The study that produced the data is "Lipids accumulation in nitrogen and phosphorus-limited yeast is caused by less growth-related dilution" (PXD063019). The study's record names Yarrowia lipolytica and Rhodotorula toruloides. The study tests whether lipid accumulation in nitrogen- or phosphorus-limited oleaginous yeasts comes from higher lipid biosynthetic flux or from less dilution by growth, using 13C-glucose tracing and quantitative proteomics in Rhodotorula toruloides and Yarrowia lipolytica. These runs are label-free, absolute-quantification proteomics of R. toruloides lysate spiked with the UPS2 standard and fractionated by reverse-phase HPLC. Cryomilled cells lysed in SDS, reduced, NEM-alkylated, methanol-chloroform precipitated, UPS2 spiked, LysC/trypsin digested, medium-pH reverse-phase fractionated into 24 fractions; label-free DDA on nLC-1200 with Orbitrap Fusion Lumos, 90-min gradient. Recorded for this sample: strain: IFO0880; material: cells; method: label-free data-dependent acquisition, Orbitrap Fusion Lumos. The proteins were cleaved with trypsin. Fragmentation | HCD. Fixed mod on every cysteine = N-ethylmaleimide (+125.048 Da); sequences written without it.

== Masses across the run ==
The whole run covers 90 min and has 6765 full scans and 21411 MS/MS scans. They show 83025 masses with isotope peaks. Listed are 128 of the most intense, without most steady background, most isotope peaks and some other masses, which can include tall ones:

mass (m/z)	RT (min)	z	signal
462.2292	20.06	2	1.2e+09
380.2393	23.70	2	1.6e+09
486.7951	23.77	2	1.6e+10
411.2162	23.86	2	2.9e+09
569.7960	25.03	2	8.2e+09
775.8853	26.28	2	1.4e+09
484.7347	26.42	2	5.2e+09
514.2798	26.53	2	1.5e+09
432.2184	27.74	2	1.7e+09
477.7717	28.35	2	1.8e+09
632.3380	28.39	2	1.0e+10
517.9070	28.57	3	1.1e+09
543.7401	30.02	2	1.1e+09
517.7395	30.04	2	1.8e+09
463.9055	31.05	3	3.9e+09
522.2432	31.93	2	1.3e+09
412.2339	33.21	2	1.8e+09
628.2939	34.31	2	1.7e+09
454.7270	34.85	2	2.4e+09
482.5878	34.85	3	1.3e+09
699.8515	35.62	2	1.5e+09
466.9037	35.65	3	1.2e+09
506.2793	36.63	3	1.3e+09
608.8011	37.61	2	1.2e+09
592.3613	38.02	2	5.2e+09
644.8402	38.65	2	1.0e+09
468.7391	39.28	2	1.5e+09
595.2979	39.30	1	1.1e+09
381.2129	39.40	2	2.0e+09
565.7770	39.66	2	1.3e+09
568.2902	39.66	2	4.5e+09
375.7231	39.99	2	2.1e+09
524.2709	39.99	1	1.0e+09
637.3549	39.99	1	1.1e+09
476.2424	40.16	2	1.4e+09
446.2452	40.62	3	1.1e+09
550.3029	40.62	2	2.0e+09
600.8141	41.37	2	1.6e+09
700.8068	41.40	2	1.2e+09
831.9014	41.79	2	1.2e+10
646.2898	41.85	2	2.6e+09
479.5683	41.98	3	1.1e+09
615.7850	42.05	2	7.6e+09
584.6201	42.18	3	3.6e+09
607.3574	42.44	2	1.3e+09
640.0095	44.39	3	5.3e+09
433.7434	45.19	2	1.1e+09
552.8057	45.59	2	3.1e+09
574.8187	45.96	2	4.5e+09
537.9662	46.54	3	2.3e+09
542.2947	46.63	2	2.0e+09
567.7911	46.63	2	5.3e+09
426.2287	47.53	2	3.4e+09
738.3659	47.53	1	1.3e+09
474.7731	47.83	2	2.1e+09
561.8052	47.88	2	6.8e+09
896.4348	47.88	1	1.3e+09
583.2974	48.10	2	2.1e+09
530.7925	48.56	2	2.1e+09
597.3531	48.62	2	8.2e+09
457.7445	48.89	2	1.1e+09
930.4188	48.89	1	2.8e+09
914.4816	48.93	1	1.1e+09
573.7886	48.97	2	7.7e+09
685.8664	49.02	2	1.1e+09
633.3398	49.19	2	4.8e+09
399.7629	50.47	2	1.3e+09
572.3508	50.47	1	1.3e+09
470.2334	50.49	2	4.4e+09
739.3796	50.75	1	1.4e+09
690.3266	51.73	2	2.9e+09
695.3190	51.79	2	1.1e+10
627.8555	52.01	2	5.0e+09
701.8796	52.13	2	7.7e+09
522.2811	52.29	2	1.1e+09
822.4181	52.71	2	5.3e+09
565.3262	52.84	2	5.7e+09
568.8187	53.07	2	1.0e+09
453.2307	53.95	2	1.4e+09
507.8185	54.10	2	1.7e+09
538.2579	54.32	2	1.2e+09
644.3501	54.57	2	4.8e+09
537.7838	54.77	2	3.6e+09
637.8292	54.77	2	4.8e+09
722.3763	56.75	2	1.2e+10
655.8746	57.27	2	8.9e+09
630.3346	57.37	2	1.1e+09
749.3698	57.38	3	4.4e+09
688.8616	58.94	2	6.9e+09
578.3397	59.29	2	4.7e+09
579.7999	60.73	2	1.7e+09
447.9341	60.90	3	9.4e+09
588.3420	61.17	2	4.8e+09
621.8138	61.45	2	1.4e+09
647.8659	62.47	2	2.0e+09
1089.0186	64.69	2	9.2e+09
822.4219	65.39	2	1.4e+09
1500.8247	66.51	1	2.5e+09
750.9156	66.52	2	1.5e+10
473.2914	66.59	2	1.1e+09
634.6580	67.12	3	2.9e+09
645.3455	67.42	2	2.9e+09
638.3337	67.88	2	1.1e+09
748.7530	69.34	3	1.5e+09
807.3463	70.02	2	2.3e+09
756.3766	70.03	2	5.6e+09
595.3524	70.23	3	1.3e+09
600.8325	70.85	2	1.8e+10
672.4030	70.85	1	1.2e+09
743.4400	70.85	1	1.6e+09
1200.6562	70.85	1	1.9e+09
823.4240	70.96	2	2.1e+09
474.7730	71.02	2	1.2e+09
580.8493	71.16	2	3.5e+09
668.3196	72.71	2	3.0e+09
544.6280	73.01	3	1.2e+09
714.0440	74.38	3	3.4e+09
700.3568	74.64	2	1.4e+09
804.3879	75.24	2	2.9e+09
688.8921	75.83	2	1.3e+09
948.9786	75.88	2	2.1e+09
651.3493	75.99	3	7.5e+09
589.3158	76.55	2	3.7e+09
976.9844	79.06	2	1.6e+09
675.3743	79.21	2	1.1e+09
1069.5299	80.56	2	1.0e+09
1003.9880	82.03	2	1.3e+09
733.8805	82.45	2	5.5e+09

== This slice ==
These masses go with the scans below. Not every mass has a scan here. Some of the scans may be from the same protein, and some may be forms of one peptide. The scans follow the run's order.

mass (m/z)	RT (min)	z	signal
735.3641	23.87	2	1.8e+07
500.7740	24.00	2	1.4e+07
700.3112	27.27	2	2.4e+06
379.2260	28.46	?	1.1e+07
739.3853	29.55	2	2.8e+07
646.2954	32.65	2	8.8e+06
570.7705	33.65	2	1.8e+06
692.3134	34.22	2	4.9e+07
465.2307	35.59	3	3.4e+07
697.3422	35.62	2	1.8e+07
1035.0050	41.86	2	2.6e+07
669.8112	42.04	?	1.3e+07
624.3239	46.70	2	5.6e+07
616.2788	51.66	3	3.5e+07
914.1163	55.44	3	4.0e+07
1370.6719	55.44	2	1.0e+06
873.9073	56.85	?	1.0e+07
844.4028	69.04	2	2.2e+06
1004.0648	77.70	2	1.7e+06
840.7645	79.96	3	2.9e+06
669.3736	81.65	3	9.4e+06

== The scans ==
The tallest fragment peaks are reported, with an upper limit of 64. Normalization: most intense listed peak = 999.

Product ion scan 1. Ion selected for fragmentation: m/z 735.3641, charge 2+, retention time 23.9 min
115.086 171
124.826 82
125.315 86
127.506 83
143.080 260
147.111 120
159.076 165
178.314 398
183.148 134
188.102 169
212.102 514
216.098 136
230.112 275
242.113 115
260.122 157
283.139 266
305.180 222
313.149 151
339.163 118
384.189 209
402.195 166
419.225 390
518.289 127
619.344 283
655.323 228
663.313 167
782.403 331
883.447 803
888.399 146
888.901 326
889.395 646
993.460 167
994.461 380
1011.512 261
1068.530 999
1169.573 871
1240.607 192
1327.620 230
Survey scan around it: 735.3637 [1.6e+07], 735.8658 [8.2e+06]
Identified fragments:
- a2, 115.086
- b2, 143.080
- y1, 147.111
- int AS, 159.076
- b3-H2O, 212.102
- b3, 230.112
- int SAT-H2O, 242.113
- int SAT, 260.122
- b4-H2O, 283.139
- y3, 305.180
- b5-H2O, 384.189
- b5, 402.195
- y4, 419.225
- y5, 518.289
- y6, 619.344
- y13-H2O²⁺, 655.323
- y7, 782.403
- y8, 883.447
- y9, 1011.512
- y10, 1068.530
- y11, 1169.573
- y12, 1240.607
ID: AASATGQTYTVNASK [99%]
Protein: GMC oxidoreductase (FGENESH: predicted gene_17.90, A0A0K3CVN5)

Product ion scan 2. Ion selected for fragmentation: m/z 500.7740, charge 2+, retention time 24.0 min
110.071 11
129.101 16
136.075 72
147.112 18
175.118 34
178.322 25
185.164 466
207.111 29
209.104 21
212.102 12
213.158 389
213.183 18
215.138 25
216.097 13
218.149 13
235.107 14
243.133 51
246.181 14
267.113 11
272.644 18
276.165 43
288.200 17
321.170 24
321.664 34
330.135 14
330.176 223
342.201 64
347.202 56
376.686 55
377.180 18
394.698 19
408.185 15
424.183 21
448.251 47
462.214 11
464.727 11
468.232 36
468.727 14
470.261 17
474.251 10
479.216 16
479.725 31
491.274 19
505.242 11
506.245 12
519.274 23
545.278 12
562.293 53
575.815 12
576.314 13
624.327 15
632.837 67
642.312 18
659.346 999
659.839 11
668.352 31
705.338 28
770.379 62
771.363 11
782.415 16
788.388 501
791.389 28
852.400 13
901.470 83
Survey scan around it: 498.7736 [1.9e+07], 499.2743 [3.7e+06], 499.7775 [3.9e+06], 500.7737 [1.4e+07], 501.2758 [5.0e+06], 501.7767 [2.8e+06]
Identified fragments:
- y1, 175.118
- a2, 185.164
- int PN, 212.102
- b2, 213.158
- int LE-CO, 215.138
- int NT, 216.097
- int LE, 243.133
- y5-H2O²⁺, 272.644
- y2, 276.165
- y6-H2O²⁺, 321.170
- y6-NH3²⁺, 321.664
- y6²⁺, 330.176
- b3, 342.201
- y3, 347.202
- y7²⁺, 394.698
- y4, 448.251
- y5, 562.293
- y6-NH3, 642.312
- y6, 659.346
- y7-H2O, 770.379
- y7-NH3, 771.363
- y7, 788.388
- y8, 901.470
ID: VLEPNTATR [99%]
Protein: Brix domain-domain containing protein (AAT19DRAFT_13673, A0A2T0AC85)

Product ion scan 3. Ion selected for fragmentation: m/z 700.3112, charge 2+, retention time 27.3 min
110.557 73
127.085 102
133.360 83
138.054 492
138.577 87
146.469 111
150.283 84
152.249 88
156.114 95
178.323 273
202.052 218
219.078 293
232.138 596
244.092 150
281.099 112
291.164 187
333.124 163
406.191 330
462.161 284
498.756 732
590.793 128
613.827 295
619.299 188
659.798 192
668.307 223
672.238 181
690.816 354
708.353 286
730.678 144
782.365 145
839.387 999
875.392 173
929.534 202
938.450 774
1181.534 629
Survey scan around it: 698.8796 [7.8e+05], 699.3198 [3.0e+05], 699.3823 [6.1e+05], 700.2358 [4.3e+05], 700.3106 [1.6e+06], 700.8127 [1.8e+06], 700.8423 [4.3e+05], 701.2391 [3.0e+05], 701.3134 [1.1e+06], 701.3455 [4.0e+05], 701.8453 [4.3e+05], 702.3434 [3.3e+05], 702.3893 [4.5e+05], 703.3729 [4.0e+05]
Identified fragments:
- b2, 219.078
- int NE, 244.092
- y3, 291.164
- b3, 333.124
- y4, 406.191
- b4, 462.161
- y6, 619.299
- precursor-CH4SO²⁺, 668.307
- y7, 782.365
- y8, 839.387
- y9, 938.450
- y11, 1181.534
ID: AM[Oxidation]NEVGYNVN[Deamidated]GSK [98%]
Protein: RHTO0S10e05688g1_1 (RHTO0S_10e05688g, A0A061B6Z9)

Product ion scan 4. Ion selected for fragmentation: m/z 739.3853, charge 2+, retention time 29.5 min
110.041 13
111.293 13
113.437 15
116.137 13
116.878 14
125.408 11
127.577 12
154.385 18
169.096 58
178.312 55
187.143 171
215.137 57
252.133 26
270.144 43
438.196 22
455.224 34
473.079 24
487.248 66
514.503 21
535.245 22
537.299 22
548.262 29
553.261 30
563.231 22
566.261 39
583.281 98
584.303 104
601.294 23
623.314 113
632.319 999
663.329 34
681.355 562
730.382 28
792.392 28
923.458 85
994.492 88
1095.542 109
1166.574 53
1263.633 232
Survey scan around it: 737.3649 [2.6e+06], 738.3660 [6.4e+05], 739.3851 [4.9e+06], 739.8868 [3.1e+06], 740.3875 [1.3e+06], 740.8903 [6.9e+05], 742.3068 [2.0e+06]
Identified fragments:
- int PA, 169.096
- a2, 187.143
- b2, 215.137
- int PPG, 252.133
- int PAT, 270.144
- int PPGAD, 438.196
- int PATAN, 455.224
- y5, 487.248
- b6-H2O, 537.299
- int PATANQ, 583.281
- y6, 584.303
- y13-H2O²⁺, 623.314
- y13²⁺, 632.319
- y7, 681.355
- precursor-H2O²⁺, 730.382
- y8-NH3, 792.392
- y9, 923.458
- y10, 994.492
- y11, 1095.542
- y12, 1166.574
- y13, 1263.633
ID: TLPATANQPPPGADK [99%]
Protein: BY PROTMAP: gi|472587293|gb|EMS24792.1| Rho guanyl-nucleotide exchange factor [Rhodosporidium toruloides NP11] gi|647401220|emb|CDR47302.1| RHTO0S14e01948g1_1 [Rhodosporidium toruloides] (FGENESH: predicted gene_2.580, A0A0K3CAI0)

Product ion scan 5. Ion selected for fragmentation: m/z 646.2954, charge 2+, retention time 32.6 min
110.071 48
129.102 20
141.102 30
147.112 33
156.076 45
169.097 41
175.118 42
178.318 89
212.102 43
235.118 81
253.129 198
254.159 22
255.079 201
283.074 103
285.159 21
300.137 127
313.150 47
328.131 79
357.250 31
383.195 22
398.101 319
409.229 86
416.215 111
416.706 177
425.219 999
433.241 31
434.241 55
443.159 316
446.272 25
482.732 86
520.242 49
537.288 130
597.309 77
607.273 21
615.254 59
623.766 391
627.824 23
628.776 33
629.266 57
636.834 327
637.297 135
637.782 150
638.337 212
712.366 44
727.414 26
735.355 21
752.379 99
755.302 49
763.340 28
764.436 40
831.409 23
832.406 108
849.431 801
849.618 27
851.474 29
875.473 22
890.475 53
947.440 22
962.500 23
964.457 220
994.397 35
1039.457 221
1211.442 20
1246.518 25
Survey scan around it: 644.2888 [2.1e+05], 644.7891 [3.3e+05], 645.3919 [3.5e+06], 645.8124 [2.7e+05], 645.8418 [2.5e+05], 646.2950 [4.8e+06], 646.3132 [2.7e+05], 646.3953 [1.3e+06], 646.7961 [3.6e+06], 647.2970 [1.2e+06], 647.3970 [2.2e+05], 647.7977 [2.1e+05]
Identified fragments:
- Imm-H, 110.071
- y1, 156.076
- int PN, 212.102
- y2-H2O, 235.118
- y2, 253.129
- int RP, 254.159
- a2, 300.137
- int PNT, 313.150
- b2, 328.131
- y3, 409.229
- y7-H2O²⁺, 416.215
- y7-NH3²⁺, 416.706
- y7²⁺, 425.219
- b3, 443.159
- y8²⁺, 482.732
- y4, 537.288
- int PNTQR, 597.309
- precursor-NH3²⁺, 637.782
- y5, 638.337
- y6-NH3, 735.355
- y6, 752.379
- b6, 755.302
- y7-NH3, 832.406
- y7, 849.431
- y8, 964.457
- b8, 1039.457
ID: CVDPNTQRPH [99%]
Protein: RHTO0S10e05688g1_1 (RHTO0S_10e05688g, A0A061B6Z9)

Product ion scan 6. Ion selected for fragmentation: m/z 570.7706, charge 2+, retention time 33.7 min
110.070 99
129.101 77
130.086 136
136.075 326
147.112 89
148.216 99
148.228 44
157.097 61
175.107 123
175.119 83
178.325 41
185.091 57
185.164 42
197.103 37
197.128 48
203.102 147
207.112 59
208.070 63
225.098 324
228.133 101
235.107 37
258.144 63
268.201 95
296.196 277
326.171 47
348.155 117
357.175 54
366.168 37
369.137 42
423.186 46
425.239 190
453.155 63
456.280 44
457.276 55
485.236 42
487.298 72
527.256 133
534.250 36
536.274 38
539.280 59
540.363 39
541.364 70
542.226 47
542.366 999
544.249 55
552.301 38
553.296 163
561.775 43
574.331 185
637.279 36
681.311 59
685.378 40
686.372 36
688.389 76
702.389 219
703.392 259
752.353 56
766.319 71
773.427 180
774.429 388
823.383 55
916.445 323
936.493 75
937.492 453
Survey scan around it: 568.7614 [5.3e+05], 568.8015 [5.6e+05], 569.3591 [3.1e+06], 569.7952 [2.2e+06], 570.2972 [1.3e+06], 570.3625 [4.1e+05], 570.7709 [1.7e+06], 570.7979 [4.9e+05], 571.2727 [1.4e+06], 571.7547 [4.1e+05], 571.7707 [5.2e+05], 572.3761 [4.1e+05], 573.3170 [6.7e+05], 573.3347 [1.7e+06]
Identified fragments:
- Imm-H, 110.070
- y1-H2O, 129.101
- y1-NH3, 130.086
- y1, 147.112
- a2, 197.103
- b2, 225.098
- y2-H2O, 258.144
- b3, 453.155
- y8²⁺, 527.256
- b5, 637.279
- y6, 688.389
- b6, 766.319
- y7, 916.445
ID: SHCIAEVEK [99%]
Protein: Albumin (ALB, P02769, Bos taurus), a common contaminant
Another precursor seems to contribute: TTYAQSAQIR/2 at m/z 569.80, with y1 175.119, b2 203.102, b3 366.168, y4 487.298, y5 574.331, y6 702.389, y7 773.427, y8 936.493

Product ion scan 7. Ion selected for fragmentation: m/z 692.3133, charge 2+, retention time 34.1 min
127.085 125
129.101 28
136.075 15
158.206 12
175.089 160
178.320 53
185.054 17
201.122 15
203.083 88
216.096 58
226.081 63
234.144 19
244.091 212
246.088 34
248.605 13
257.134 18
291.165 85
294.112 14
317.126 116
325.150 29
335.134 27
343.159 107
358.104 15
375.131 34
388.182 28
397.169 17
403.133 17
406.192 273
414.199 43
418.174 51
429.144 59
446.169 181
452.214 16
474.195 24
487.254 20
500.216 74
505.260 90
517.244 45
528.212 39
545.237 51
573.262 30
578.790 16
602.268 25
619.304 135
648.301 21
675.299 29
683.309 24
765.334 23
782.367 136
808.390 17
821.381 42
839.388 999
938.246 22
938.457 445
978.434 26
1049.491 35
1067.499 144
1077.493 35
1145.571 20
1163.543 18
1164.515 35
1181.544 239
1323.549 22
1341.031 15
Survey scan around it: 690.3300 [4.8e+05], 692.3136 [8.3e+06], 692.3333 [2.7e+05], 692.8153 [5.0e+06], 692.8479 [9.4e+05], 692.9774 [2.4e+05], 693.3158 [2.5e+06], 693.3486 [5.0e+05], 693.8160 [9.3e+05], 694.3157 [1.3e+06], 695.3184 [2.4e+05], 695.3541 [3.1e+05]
Compared with scan 3, the neutral mass is about 16.00 Da lighter. The peaks in common include that scan's y3, y4, y6, y7, y8, y9 and y11. Moved by the same mass: scan 3's b2 to 203.083, b3 to 317.126, b4 to 446.169.
Identified fragments:
- y1-H2O, 129.101
- Imm-Y, 136.075
- a2, 175.089
- b2, 203.083
- int NE-CO, 216.096
- int NE-H2O, 226.081
- y2, 234.144
- int NE, 244.091
- int MN, 246.088
- y3, 291.165
- b3, 317.126
- int NEV-H2O, 325.150
- int GYN, 335.134
- int NEV, 343.159
- int MNE, 375.131
- y4-H2O, 388.182
- y4, 406.192
- a4, 418.174
- b4-NH3, 429.144
- b4, 446.169
- y5-H2O, 487.254
- y5, 505.260
- a5, 517.244
- b5-NH3, 528.212
- b5, 545.237
- y6, 619.304
- precursor-H2O²⁺, 683.309
- y7, 782.367
- y8-H2O, 821.381
- y8, 839.388
- y9, 938.457
- b9, 978.434
- y10-H2O, 1049.491
- y10, 1067.499
- y11-NH3, 1164.515
- y11, 1181.544
ID: AMNEVGYNVN[Deamidated]GSK [99%]
Protein: RHTO0S10e05688g1_1 (RHTO0S_10e05688g, A0A061B6Z9)

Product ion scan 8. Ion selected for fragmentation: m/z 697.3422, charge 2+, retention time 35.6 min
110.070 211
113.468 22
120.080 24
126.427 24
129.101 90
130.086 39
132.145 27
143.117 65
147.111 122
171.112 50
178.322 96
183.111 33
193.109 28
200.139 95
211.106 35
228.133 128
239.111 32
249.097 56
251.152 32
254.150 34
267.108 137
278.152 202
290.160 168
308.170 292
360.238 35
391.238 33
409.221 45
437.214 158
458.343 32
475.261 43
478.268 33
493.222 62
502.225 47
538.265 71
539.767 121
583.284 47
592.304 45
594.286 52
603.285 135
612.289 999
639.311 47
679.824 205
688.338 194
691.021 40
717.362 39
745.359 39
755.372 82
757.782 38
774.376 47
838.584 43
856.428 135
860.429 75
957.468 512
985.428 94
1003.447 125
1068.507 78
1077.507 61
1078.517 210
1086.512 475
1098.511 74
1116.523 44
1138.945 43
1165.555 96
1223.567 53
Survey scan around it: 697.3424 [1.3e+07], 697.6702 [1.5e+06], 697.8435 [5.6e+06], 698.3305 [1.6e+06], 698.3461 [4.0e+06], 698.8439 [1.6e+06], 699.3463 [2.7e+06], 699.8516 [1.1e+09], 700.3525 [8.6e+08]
Identified fragments:
- Imm-H, 110.070
- y1-H2O, 129.101
- y1-NH3, 130.086
- a2, 143.117
- y1, 147.111
- b2, 171.112
- int HE-CO, 239.111
- int HE-H2O, 249.097
- int IH, 251.152
- int HE, 267.108
- y2, 278.152
- b3-H2O, 290.160
- b3, 308.170
- y3, 391.238
- a4, 409.221
- b4, 437.214
- y4, 478.268
- b9-H2O²⁺, 493.222
- b9²⁺, 502.225
- b5, 538.265
- y5, 592.304
- y10-H2O²⁺, 603.285
- y10²⁺, 612.289
- b6, 639.311
- precursor-H2O²⁺, 688.338
- y6, 755.372
- y7, 856.428
- y8, 957.468
- b9-H2O, 985.428
- b9, 1003.447
- y9-H2O, 1068.507
- y9, 1086.512
- b10-H2O, 1098.511
- b10, 1116.523
- y10, 1223.567
ID: GIHETTYNSIMK [99%]
Protein: Actin (ACT1, A0A061B6H5)

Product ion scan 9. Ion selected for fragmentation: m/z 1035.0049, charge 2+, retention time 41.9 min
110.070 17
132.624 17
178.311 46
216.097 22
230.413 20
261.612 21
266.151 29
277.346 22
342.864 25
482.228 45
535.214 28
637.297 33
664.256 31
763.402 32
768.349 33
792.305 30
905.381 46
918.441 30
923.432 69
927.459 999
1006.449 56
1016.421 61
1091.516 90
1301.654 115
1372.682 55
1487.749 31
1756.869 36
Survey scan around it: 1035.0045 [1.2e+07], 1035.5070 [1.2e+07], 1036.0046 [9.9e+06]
Identified fragments:
- b2, 216.097
- int PPA, 266.151
- b8, 768.349
- y19-H2O²⁺, 918.441
- y9, 923.432
- y19²⁺, 927.459
- y11, 1091.516
- y13, 1301.654
- y14, 1372.682
- y18, 1756.869
ID: SQPPATDAPLPAPSTSSSETK [90%]
Protein: Brix domain-domain containing protein (AAT19DRAFT_13673, A0A2T0AC85)

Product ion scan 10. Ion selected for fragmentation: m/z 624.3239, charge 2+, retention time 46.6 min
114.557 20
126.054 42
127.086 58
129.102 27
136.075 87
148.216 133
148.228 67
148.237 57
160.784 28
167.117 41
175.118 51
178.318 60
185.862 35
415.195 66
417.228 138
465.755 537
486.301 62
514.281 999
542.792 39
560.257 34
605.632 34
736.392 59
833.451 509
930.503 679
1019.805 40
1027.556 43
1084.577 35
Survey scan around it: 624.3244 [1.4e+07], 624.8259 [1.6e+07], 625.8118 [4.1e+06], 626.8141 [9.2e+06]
Identified fragments:
- Imm-Y, 136.075
- y1, 175.118
- b4, 415.195
- y7²⁺, 417.228
- y8²⁺, 465.755
- y4, 486.301
- y9²⁺, 514.281
- y10²⁺, 542.792
- y6, 736.392
- y7, 833.451
- y8, 930.503
- y9, 1027.556
- y10, 1084.577
ID: YGPPPSYPTLR [99%]
Protein: Spliceosome associated protein (FGENESH: predicted gene_4.217, A0A0K3CDF8)

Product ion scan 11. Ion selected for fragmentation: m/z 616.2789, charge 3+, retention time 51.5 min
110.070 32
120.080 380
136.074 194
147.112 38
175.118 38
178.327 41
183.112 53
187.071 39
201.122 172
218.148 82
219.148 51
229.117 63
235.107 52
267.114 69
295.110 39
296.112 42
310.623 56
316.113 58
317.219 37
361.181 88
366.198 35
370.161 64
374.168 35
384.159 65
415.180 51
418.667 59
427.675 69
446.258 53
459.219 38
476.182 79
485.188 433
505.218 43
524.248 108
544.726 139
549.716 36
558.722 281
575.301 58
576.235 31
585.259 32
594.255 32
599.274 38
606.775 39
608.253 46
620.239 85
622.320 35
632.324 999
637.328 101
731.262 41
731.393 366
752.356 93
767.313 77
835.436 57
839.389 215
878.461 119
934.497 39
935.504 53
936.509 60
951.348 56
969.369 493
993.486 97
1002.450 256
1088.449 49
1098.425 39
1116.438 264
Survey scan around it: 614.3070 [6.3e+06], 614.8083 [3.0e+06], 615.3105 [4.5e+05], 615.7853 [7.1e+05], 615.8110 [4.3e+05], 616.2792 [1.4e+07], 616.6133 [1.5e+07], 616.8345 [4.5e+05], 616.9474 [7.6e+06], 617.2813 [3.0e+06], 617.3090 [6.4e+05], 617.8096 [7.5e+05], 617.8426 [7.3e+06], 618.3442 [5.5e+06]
Identified fragments:
- Imm-H, 110.070
- Imm-F, 120.080
- y1, 147.112
- int GE, 187.071
- y2-NH3, 201.122
- y2, 218.148
- int EV, 229.117
- int FS, 235.107
- b5²⁺, 310.623
- int GEE, 316.113
- y3, 317.219
- y7²⁺, 366.198
- b6²⁺, 384.159
- int VGEE, 415.180
- b7-H2O²⁺, 418.667
- b7²⁺, 427.675
- y4, 446.258
- b8-H2O²⁺, 476.182
- b8²⁺, 485.188
- b4, 505.218
- b9-H2O²⁺, 549.716
- b9²⁺, 558.722
- y5, 575.301
- b10²⁺, 608.253
- b5, 620.239
- y6, 632.324
- y7, 731.393
- b6, 767.313
- y8, 878.461
- b8-H2O, 951.348
- b8, 969.369
- y9, 993.486
- a9, 1088.449
- b9-H2O, 1098.425
- b9, 1116.438
ID: THHEDFSDFVGEEVAK [99%]
Protein: Spliceosome associated protein (FGENESH: predicted gene_4.217, A0A0K3CDF8)

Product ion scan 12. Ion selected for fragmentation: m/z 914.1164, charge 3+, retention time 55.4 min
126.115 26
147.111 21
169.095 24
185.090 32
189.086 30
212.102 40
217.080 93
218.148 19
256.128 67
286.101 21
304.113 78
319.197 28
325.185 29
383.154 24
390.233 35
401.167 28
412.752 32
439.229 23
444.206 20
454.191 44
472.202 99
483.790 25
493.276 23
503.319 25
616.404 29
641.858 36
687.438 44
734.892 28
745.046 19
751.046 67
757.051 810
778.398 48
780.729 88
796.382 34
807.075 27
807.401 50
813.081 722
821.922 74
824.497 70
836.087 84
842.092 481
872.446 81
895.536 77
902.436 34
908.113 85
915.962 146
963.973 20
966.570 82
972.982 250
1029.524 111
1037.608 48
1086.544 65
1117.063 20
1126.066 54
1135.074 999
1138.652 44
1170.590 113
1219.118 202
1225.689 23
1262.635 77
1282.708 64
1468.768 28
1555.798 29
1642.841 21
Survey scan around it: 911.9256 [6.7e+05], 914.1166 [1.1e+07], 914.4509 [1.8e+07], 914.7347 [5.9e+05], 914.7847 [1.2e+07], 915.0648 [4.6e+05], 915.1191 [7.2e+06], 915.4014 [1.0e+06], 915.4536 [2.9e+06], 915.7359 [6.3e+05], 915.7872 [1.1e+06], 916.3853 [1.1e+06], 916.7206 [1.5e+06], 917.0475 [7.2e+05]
Identified fragments:
- y1, 147.111
- int PA, 169.095
- int SP, 185.090
- a2, 189.086
- int PN, 212.102
- b2, 217.080
- y2, 218.148
- int SPA, 256.128
- b3-H2O, 286.101
- b3, 304.113
- y3, 319.197
- int PNL, 325.185
- b4-H2O, 383.154
- y4, 390.233
- b4, 401.167
- y8²⁺, 412.752
- int PNLN, 439.229
- a5, 444.206
- b5-H2O, 454.191
- b5, 472.202
- y10²⁺, 483.790
- int PAPNL, 493.276
- y5, 503.319
- y6, 616.404
- y14²⁺, 641.858
- y7, 687.438
- y16²⁺, 734.892
- y17²⁺, 778.398
- b8, 796.382
- y26³⁺, 813.081
- y18²⁺, 821.922
- y8, 824.497
- y27³⁺, 842.092
- y19²⁺, 872.446
- y9, 895.536
- precursor-H2O³⁺, 908.113
- y20²⁺, 915.962
- y21-H2O²⁺, 963.973
- y10, 966.570
- y21²⁺, 972.982
- y22²⁺, 1029.524
- y11, 1037.608
- y23²⁺, 1086.544
- y24-H2O²⁺, 1126.066
- y24²⁺, 1135.074
- y12, 1138.652
- y25²⁺, 1170.590
- y26²⁺, 1219.118
- y13, 1225.689
- y27²⁺, 1262.635
- y14, 1282.708
- y16, 1468.768
- y17, 1555.798
- y18, 1642.841
ID: SESPAPNLNSTSSGEGSTAAAHALLATAK [99%]
Protein: Proteophosphoglycan ppg4 (AAT19DRAFT_14409, A0A2T0ABL5)

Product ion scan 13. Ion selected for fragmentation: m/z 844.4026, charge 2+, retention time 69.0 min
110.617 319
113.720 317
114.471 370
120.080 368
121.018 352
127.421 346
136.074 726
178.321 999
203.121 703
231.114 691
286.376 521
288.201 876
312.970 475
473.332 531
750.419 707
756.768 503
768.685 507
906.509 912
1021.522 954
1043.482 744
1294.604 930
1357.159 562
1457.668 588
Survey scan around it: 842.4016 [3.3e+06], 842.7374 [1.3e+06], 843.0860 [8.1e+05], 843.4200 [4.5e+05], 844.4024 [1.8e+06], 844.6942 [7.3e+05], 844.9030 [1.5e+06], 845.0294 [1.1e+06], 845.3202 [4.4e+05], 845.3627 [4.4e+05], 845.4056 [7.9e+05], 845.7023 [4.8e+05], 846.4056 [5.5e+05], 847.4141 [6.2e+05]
Identified fragments:
- Imm-Y, 136.074
- a2, 203.121
- b2, 231.114
- y2, 288.201
- y6, 750.419
- y8, 906.509
- y9, 1021.522
- y12, 1294.604
- y13, 1457.668
ID: MVYGTDN[Deamidated]GVYLADLR [90%]
Protein: BY PROTMAP: gi|472587293|gb|EMS24792.1| Rho guanyl-nucleotide exchange factor [Rhodosporidium toruloides NP11] gi|647401220|emb|CDR47302.1| RHTO0S14e01948g1_1 [Rhodosporidium toruloides] (FGENESH: predicted gene_2.580, A0A0K3CAI0)

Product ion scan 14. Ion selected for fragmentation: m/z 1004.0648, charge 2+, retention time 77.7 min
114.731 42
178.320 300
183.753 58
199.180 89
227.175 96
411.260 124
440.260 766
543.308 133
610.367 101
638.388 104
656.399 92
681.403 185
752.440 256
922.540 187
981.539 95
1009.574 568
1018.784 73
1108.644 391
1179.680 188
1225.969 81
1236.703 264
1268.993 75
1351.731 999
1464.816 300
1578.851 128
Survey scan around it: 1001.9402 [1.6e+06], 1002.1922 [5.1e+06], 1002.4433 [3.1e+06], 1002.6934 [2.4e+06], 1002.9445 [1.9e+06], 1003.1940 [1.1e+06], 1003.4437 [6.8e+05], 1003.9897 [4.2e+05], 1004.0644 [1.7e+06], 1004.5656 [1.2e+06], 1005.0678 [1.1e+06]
Identified fragments:
- a2, 199.180
- b2, 227.175
- b4-H2O, 411.260
- y4, 440.260
- b5, 543.308
- y6, 610.367
- b6-H2O, 638.388
- b6, 656.399
- y7, 681.403
- y8, 752.440
- y10, 922.540
- y11, 1009.574
- y12, 1108.644
- y13, 1179.680
- y14, 1236.703
- y15, 1351.731
- y16, 1464.816
- y17, 1578.851
ID: LLTTNLN[Deamidated]GAVSGIAAGIPAPR [99%]
Protein: Proteophosphoglycan ppg4 (AAT19DRAFT_14409, A0A2T0ABL5)

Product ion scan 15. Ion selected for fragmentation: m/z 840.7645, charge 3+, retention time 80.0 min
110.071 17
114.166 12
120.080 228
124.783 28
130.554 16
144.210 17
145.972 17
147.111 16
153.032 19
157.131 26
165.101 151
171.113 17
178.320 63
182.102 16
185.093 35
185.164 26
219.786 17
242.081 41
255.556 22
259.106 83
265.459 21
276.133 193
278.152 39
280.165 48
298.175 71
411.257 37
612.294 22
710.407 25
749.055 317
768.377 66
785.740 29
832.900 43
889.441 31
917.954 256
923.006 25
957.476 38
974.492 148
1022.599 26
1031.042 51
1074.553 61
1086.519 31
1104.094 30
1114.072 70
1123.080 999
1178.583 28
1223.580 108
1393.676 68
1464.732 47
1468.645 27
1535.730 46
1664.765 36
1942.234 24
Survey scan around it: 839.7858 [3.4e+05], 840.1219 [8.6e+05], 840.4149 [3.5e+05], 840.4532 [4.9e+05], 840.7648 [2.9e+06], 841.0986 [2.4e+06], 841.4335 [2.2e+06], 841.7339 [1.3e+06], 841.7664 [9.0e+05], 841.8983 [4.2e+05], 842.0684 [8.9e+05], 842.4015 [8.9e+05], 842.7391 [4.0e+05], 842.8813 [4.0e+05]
Compared with scan 8, the neutral mass is about 1126.60 Da heavier. Recurring here: scan 8's y1, y2, y8, y9, y10 and y10²⁺.
Identified fragments:
- Imm-H, 110.071
- Imm-F, 120.080
- y1, 147.111
- int IG, 171.113
- int PS, 185.093
- b2-NH3, 259.106
- b2, 276.133
- y2, 278.152
- int PSL-H2O, 280.165
- int PSL, 298.175
- int PSLI, 411.257
- y10²⁺, 612.294
- y21³⁺, 749.055
- y14²⁺, 768.377
- y15²⁺, 832.900
- y16²⁺, 889.441
- y17²⁺, 917.954
- y8, 957.476
- y18²⁺, 974.492
- y19²⁺, 1031.042
- y20²⁺, 1074.553
- y9, 1086.519
- y21-H2O²⁺, 1114.072
- y21²⁺, 1123.080
- b22-H2O²⁺, 1178.583
- y10, 1223.580
- y12, 1393.676
- y13, 1464.732
- y14, 1535.730
- y15, 1664.765
ID: FQPSLIGLEAAGIHETTYNSIMK [99%]
Protein: Actin (ACT1, A0A061B6H5)

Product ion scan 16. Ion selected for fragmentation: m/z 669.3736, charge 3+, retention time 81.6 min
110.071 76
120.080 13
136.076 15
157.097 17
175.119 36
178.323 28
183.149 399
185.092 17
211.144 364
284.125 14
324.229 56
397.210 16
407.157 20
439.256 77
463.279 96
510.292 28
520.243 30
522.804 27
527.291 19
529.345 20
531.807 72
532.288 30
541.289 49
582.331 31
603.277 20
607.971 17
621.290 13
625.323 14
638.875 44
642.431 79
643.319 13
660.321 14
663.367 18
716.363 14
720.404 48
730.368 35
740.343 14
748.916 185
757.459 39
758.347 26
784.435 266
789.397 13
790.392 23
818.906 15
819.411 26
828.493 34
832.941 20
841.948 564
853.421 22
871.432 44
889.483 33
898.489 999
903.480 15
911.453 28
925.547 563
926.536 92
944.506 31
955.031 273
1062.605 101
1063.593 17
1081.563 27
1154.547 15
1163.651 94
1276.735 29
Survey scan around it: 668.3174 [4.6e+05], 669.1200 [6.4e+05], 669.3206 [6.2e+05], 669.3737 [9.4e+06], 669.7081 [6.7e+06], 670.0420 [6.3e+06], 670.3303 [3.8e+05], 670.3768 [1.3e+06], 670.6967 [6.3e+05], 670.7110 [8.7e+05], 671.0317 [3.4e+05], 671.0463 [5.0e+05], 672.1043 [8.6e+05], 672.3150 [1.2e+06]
Identified fragments:
- Imm-H, 110.071
- Imm-Y, 136.076
- y1, 175.119
- a2, 183.149
- b2, 211.144
- int PAD, 284.125
- b3, 324.229
- int PADI, 397.210
- int DAGY, 407.157
- b4, 439.256
- y8²⁺, 463.279
- b5, 510.292
- y9-H2O²⁺, 522.804
- y4, 529.345
- y9²⁺, 531.807
- b10-H2O²⁺, 532.288
- b10²⁺, 541.289
- y10²⁺, 582.331
- y11²⁺, 638.875
- y5, 642.431
- precursor-H2O³⁺, 663.367
- y12²⁺, 720.404
- y13²⁺, 748.916
- y6, 757.459
- y14²⁺, 784.435
- y7, 828.493
- y15-H2O²⁺, 832.941
- y15²⁺, 841.948
- y16-H2O²⁺, 889.483
- y16²⁺, 898.489
- y8, 925.547
- b9, 944.506
- y17²⁺, 955.031
- y9, 1062.605
- b10, 1081.563
- y10, 1163.651
- y11, 1276.735
ID: PLIDAGYLTHPADIQILR [99%]
Protein: GMC oxidoreductase (FGENESH: predicted gene_17.90, A0A0K3CVN5)

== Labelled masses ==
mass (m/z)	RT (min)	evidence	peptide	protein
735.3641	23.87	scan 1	AASATGQTYTVNASK	GMC oxidoreductase (A0A0K3CVN5)
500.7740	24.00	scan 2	VLEPNTATR	Brix domain-domain containing protein (A0A2T0AC85)
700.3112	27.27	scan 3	AM[Oxidation]NEVGYNVN[Deamidated]GSK	RHTO0S10e05688g1_1 (A0A061B6Z9)
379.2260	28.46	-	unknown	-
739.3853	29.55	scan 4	TLPATANQPPPGADK	BY PROTMAP: gi|472587293|gb|EMS24792.1| Rho guanyl-nucleotide exchange factor [Rhodosporidium toruloides NP11] gi|647401220|emb|CDR47302.1| RHTO0S14e01948g1_1 [Rhodosporidium toruloides] (A0A0K3CAI0)
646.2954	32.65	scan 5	CVDPNTQRPH	RHTO0S10e05688g1_1 (A0A061B6Z9)
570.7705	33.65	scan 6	SHCIAEVEK	ALB of Bos taurus, a contaminant
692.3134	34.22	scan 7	AMNEVGYNVN[Deamidated]GSK	RHTO0S10e05688g1_1 (A0A061B6Z9)
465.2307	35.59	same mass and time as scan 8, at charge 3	GIHETTYNSIMK	ACT1
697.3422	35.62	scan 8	GIHETTYNSIMK	ACT1
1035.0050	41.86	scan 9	SQPPATDAPLPAPSTSSSETK	Brix domain-domain containing protein (A0A2T0AC85)
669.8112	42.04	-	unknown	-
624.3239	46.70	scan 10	YGPPPSYPTLR	Spliceosome associated protein (A0A0K3CDF8)
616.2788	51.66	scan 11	THHEDFSDFVGEEVAK	Spliceosome associated protein (A0A0K3CDF8)
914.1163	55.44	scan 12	SESPAPNLNSTSSGEGSTAAAHALLATAK	Proteophosphoglycan ppg4 (A0A2T0ABL5)
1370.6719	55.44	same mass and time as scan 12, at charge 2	SESPAPNLNSTSSGEGSTAAAHALLATAK	Proteophosphoglycan ppg4 (A0A2T0ABL5)
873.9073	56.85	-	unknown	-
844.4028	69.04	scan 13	MVYGTDN[Deamidated]GVYLADLR	BY PROTMAP: gi|472587293|gb|EMS24792.1| Rho guanyl-nucleotide exchange factor [Rhodosporidium toruloides NP11] gi|647401220|emb|CDR47302.1| RHTO0S14e01948g1_1 [Rhodosporidium toruloides] (A0A0K3CAI0)
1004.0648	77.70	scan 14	LLTTNLN[Deamidated]GAVSGIAAGIPAPR	Proteophosphoglycan ppg4 (A0A2T0ABL5)
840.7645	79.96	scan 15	FQPSLIGLEAAGIHETTYNSIMK	ACT1
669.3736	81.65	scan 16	PLIDAGYLTHPADIQILR	GMC oxidoreductase (A0A0K3CVN5)

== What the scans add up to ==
- Scans 1 and 16: 2 peptides of GMC oxidoreductase (FGENESH: predicted gene_17.90, A0A0K3CVN5). These scans cover residues 302-316 and 518-535 of its 715 residues.
- Scans 2 and 9: 2 peptides of Brix domain-domain containing protein (AAT19DRAFT_13673, A0A2T0AC85). These scans cover residues 53-61 and 89-109 of its 667 residues.
- Scans 3, 5 and 7: 2 peptides of RHTO0S10e05688g1_1 (RHTO0S_10e05688g, A0A061B6Z9). These scans cover residues 120-129 and 137-149 of its 252 residues.
- Scans 4 and 13: 2 peptides of BY PROTMAP: gi|472587293|gb|EMS24792.1| Rho guanyl-nucleotide exchange factor [Rhodosporidium toruloides NP11] gi|647401220|emb|CDR47302.1| RHTO0S14e01948g1_1 [Rhodosporidium toruloides] (FGENESH: predicted gene_2.580, A0A0K3CAI0). These scans cover residues 1115-1129 and 1207-1221 of its 1547 residues.
- Scans 8 and 15: 2 peptides of Actin (ACT1, A0A061B6H5). These scans cover residues 262-284 of its 375 residues.
- Scans 10 and 11: 2 peptides of Spliceosome associated protein (FGENESH: predicted gene_4.217, A0A0K3CDF8). These scans cover residues 321-331 and 551-566 of its 585 residues.
- Scans 12 and 14: 2 peptides of Proteophosphoglycan ppg4 (AAT19DRAFT_14409, A0A2T0ABL5). These scans cover residues 433-453 and 523-551 of its 945 residues.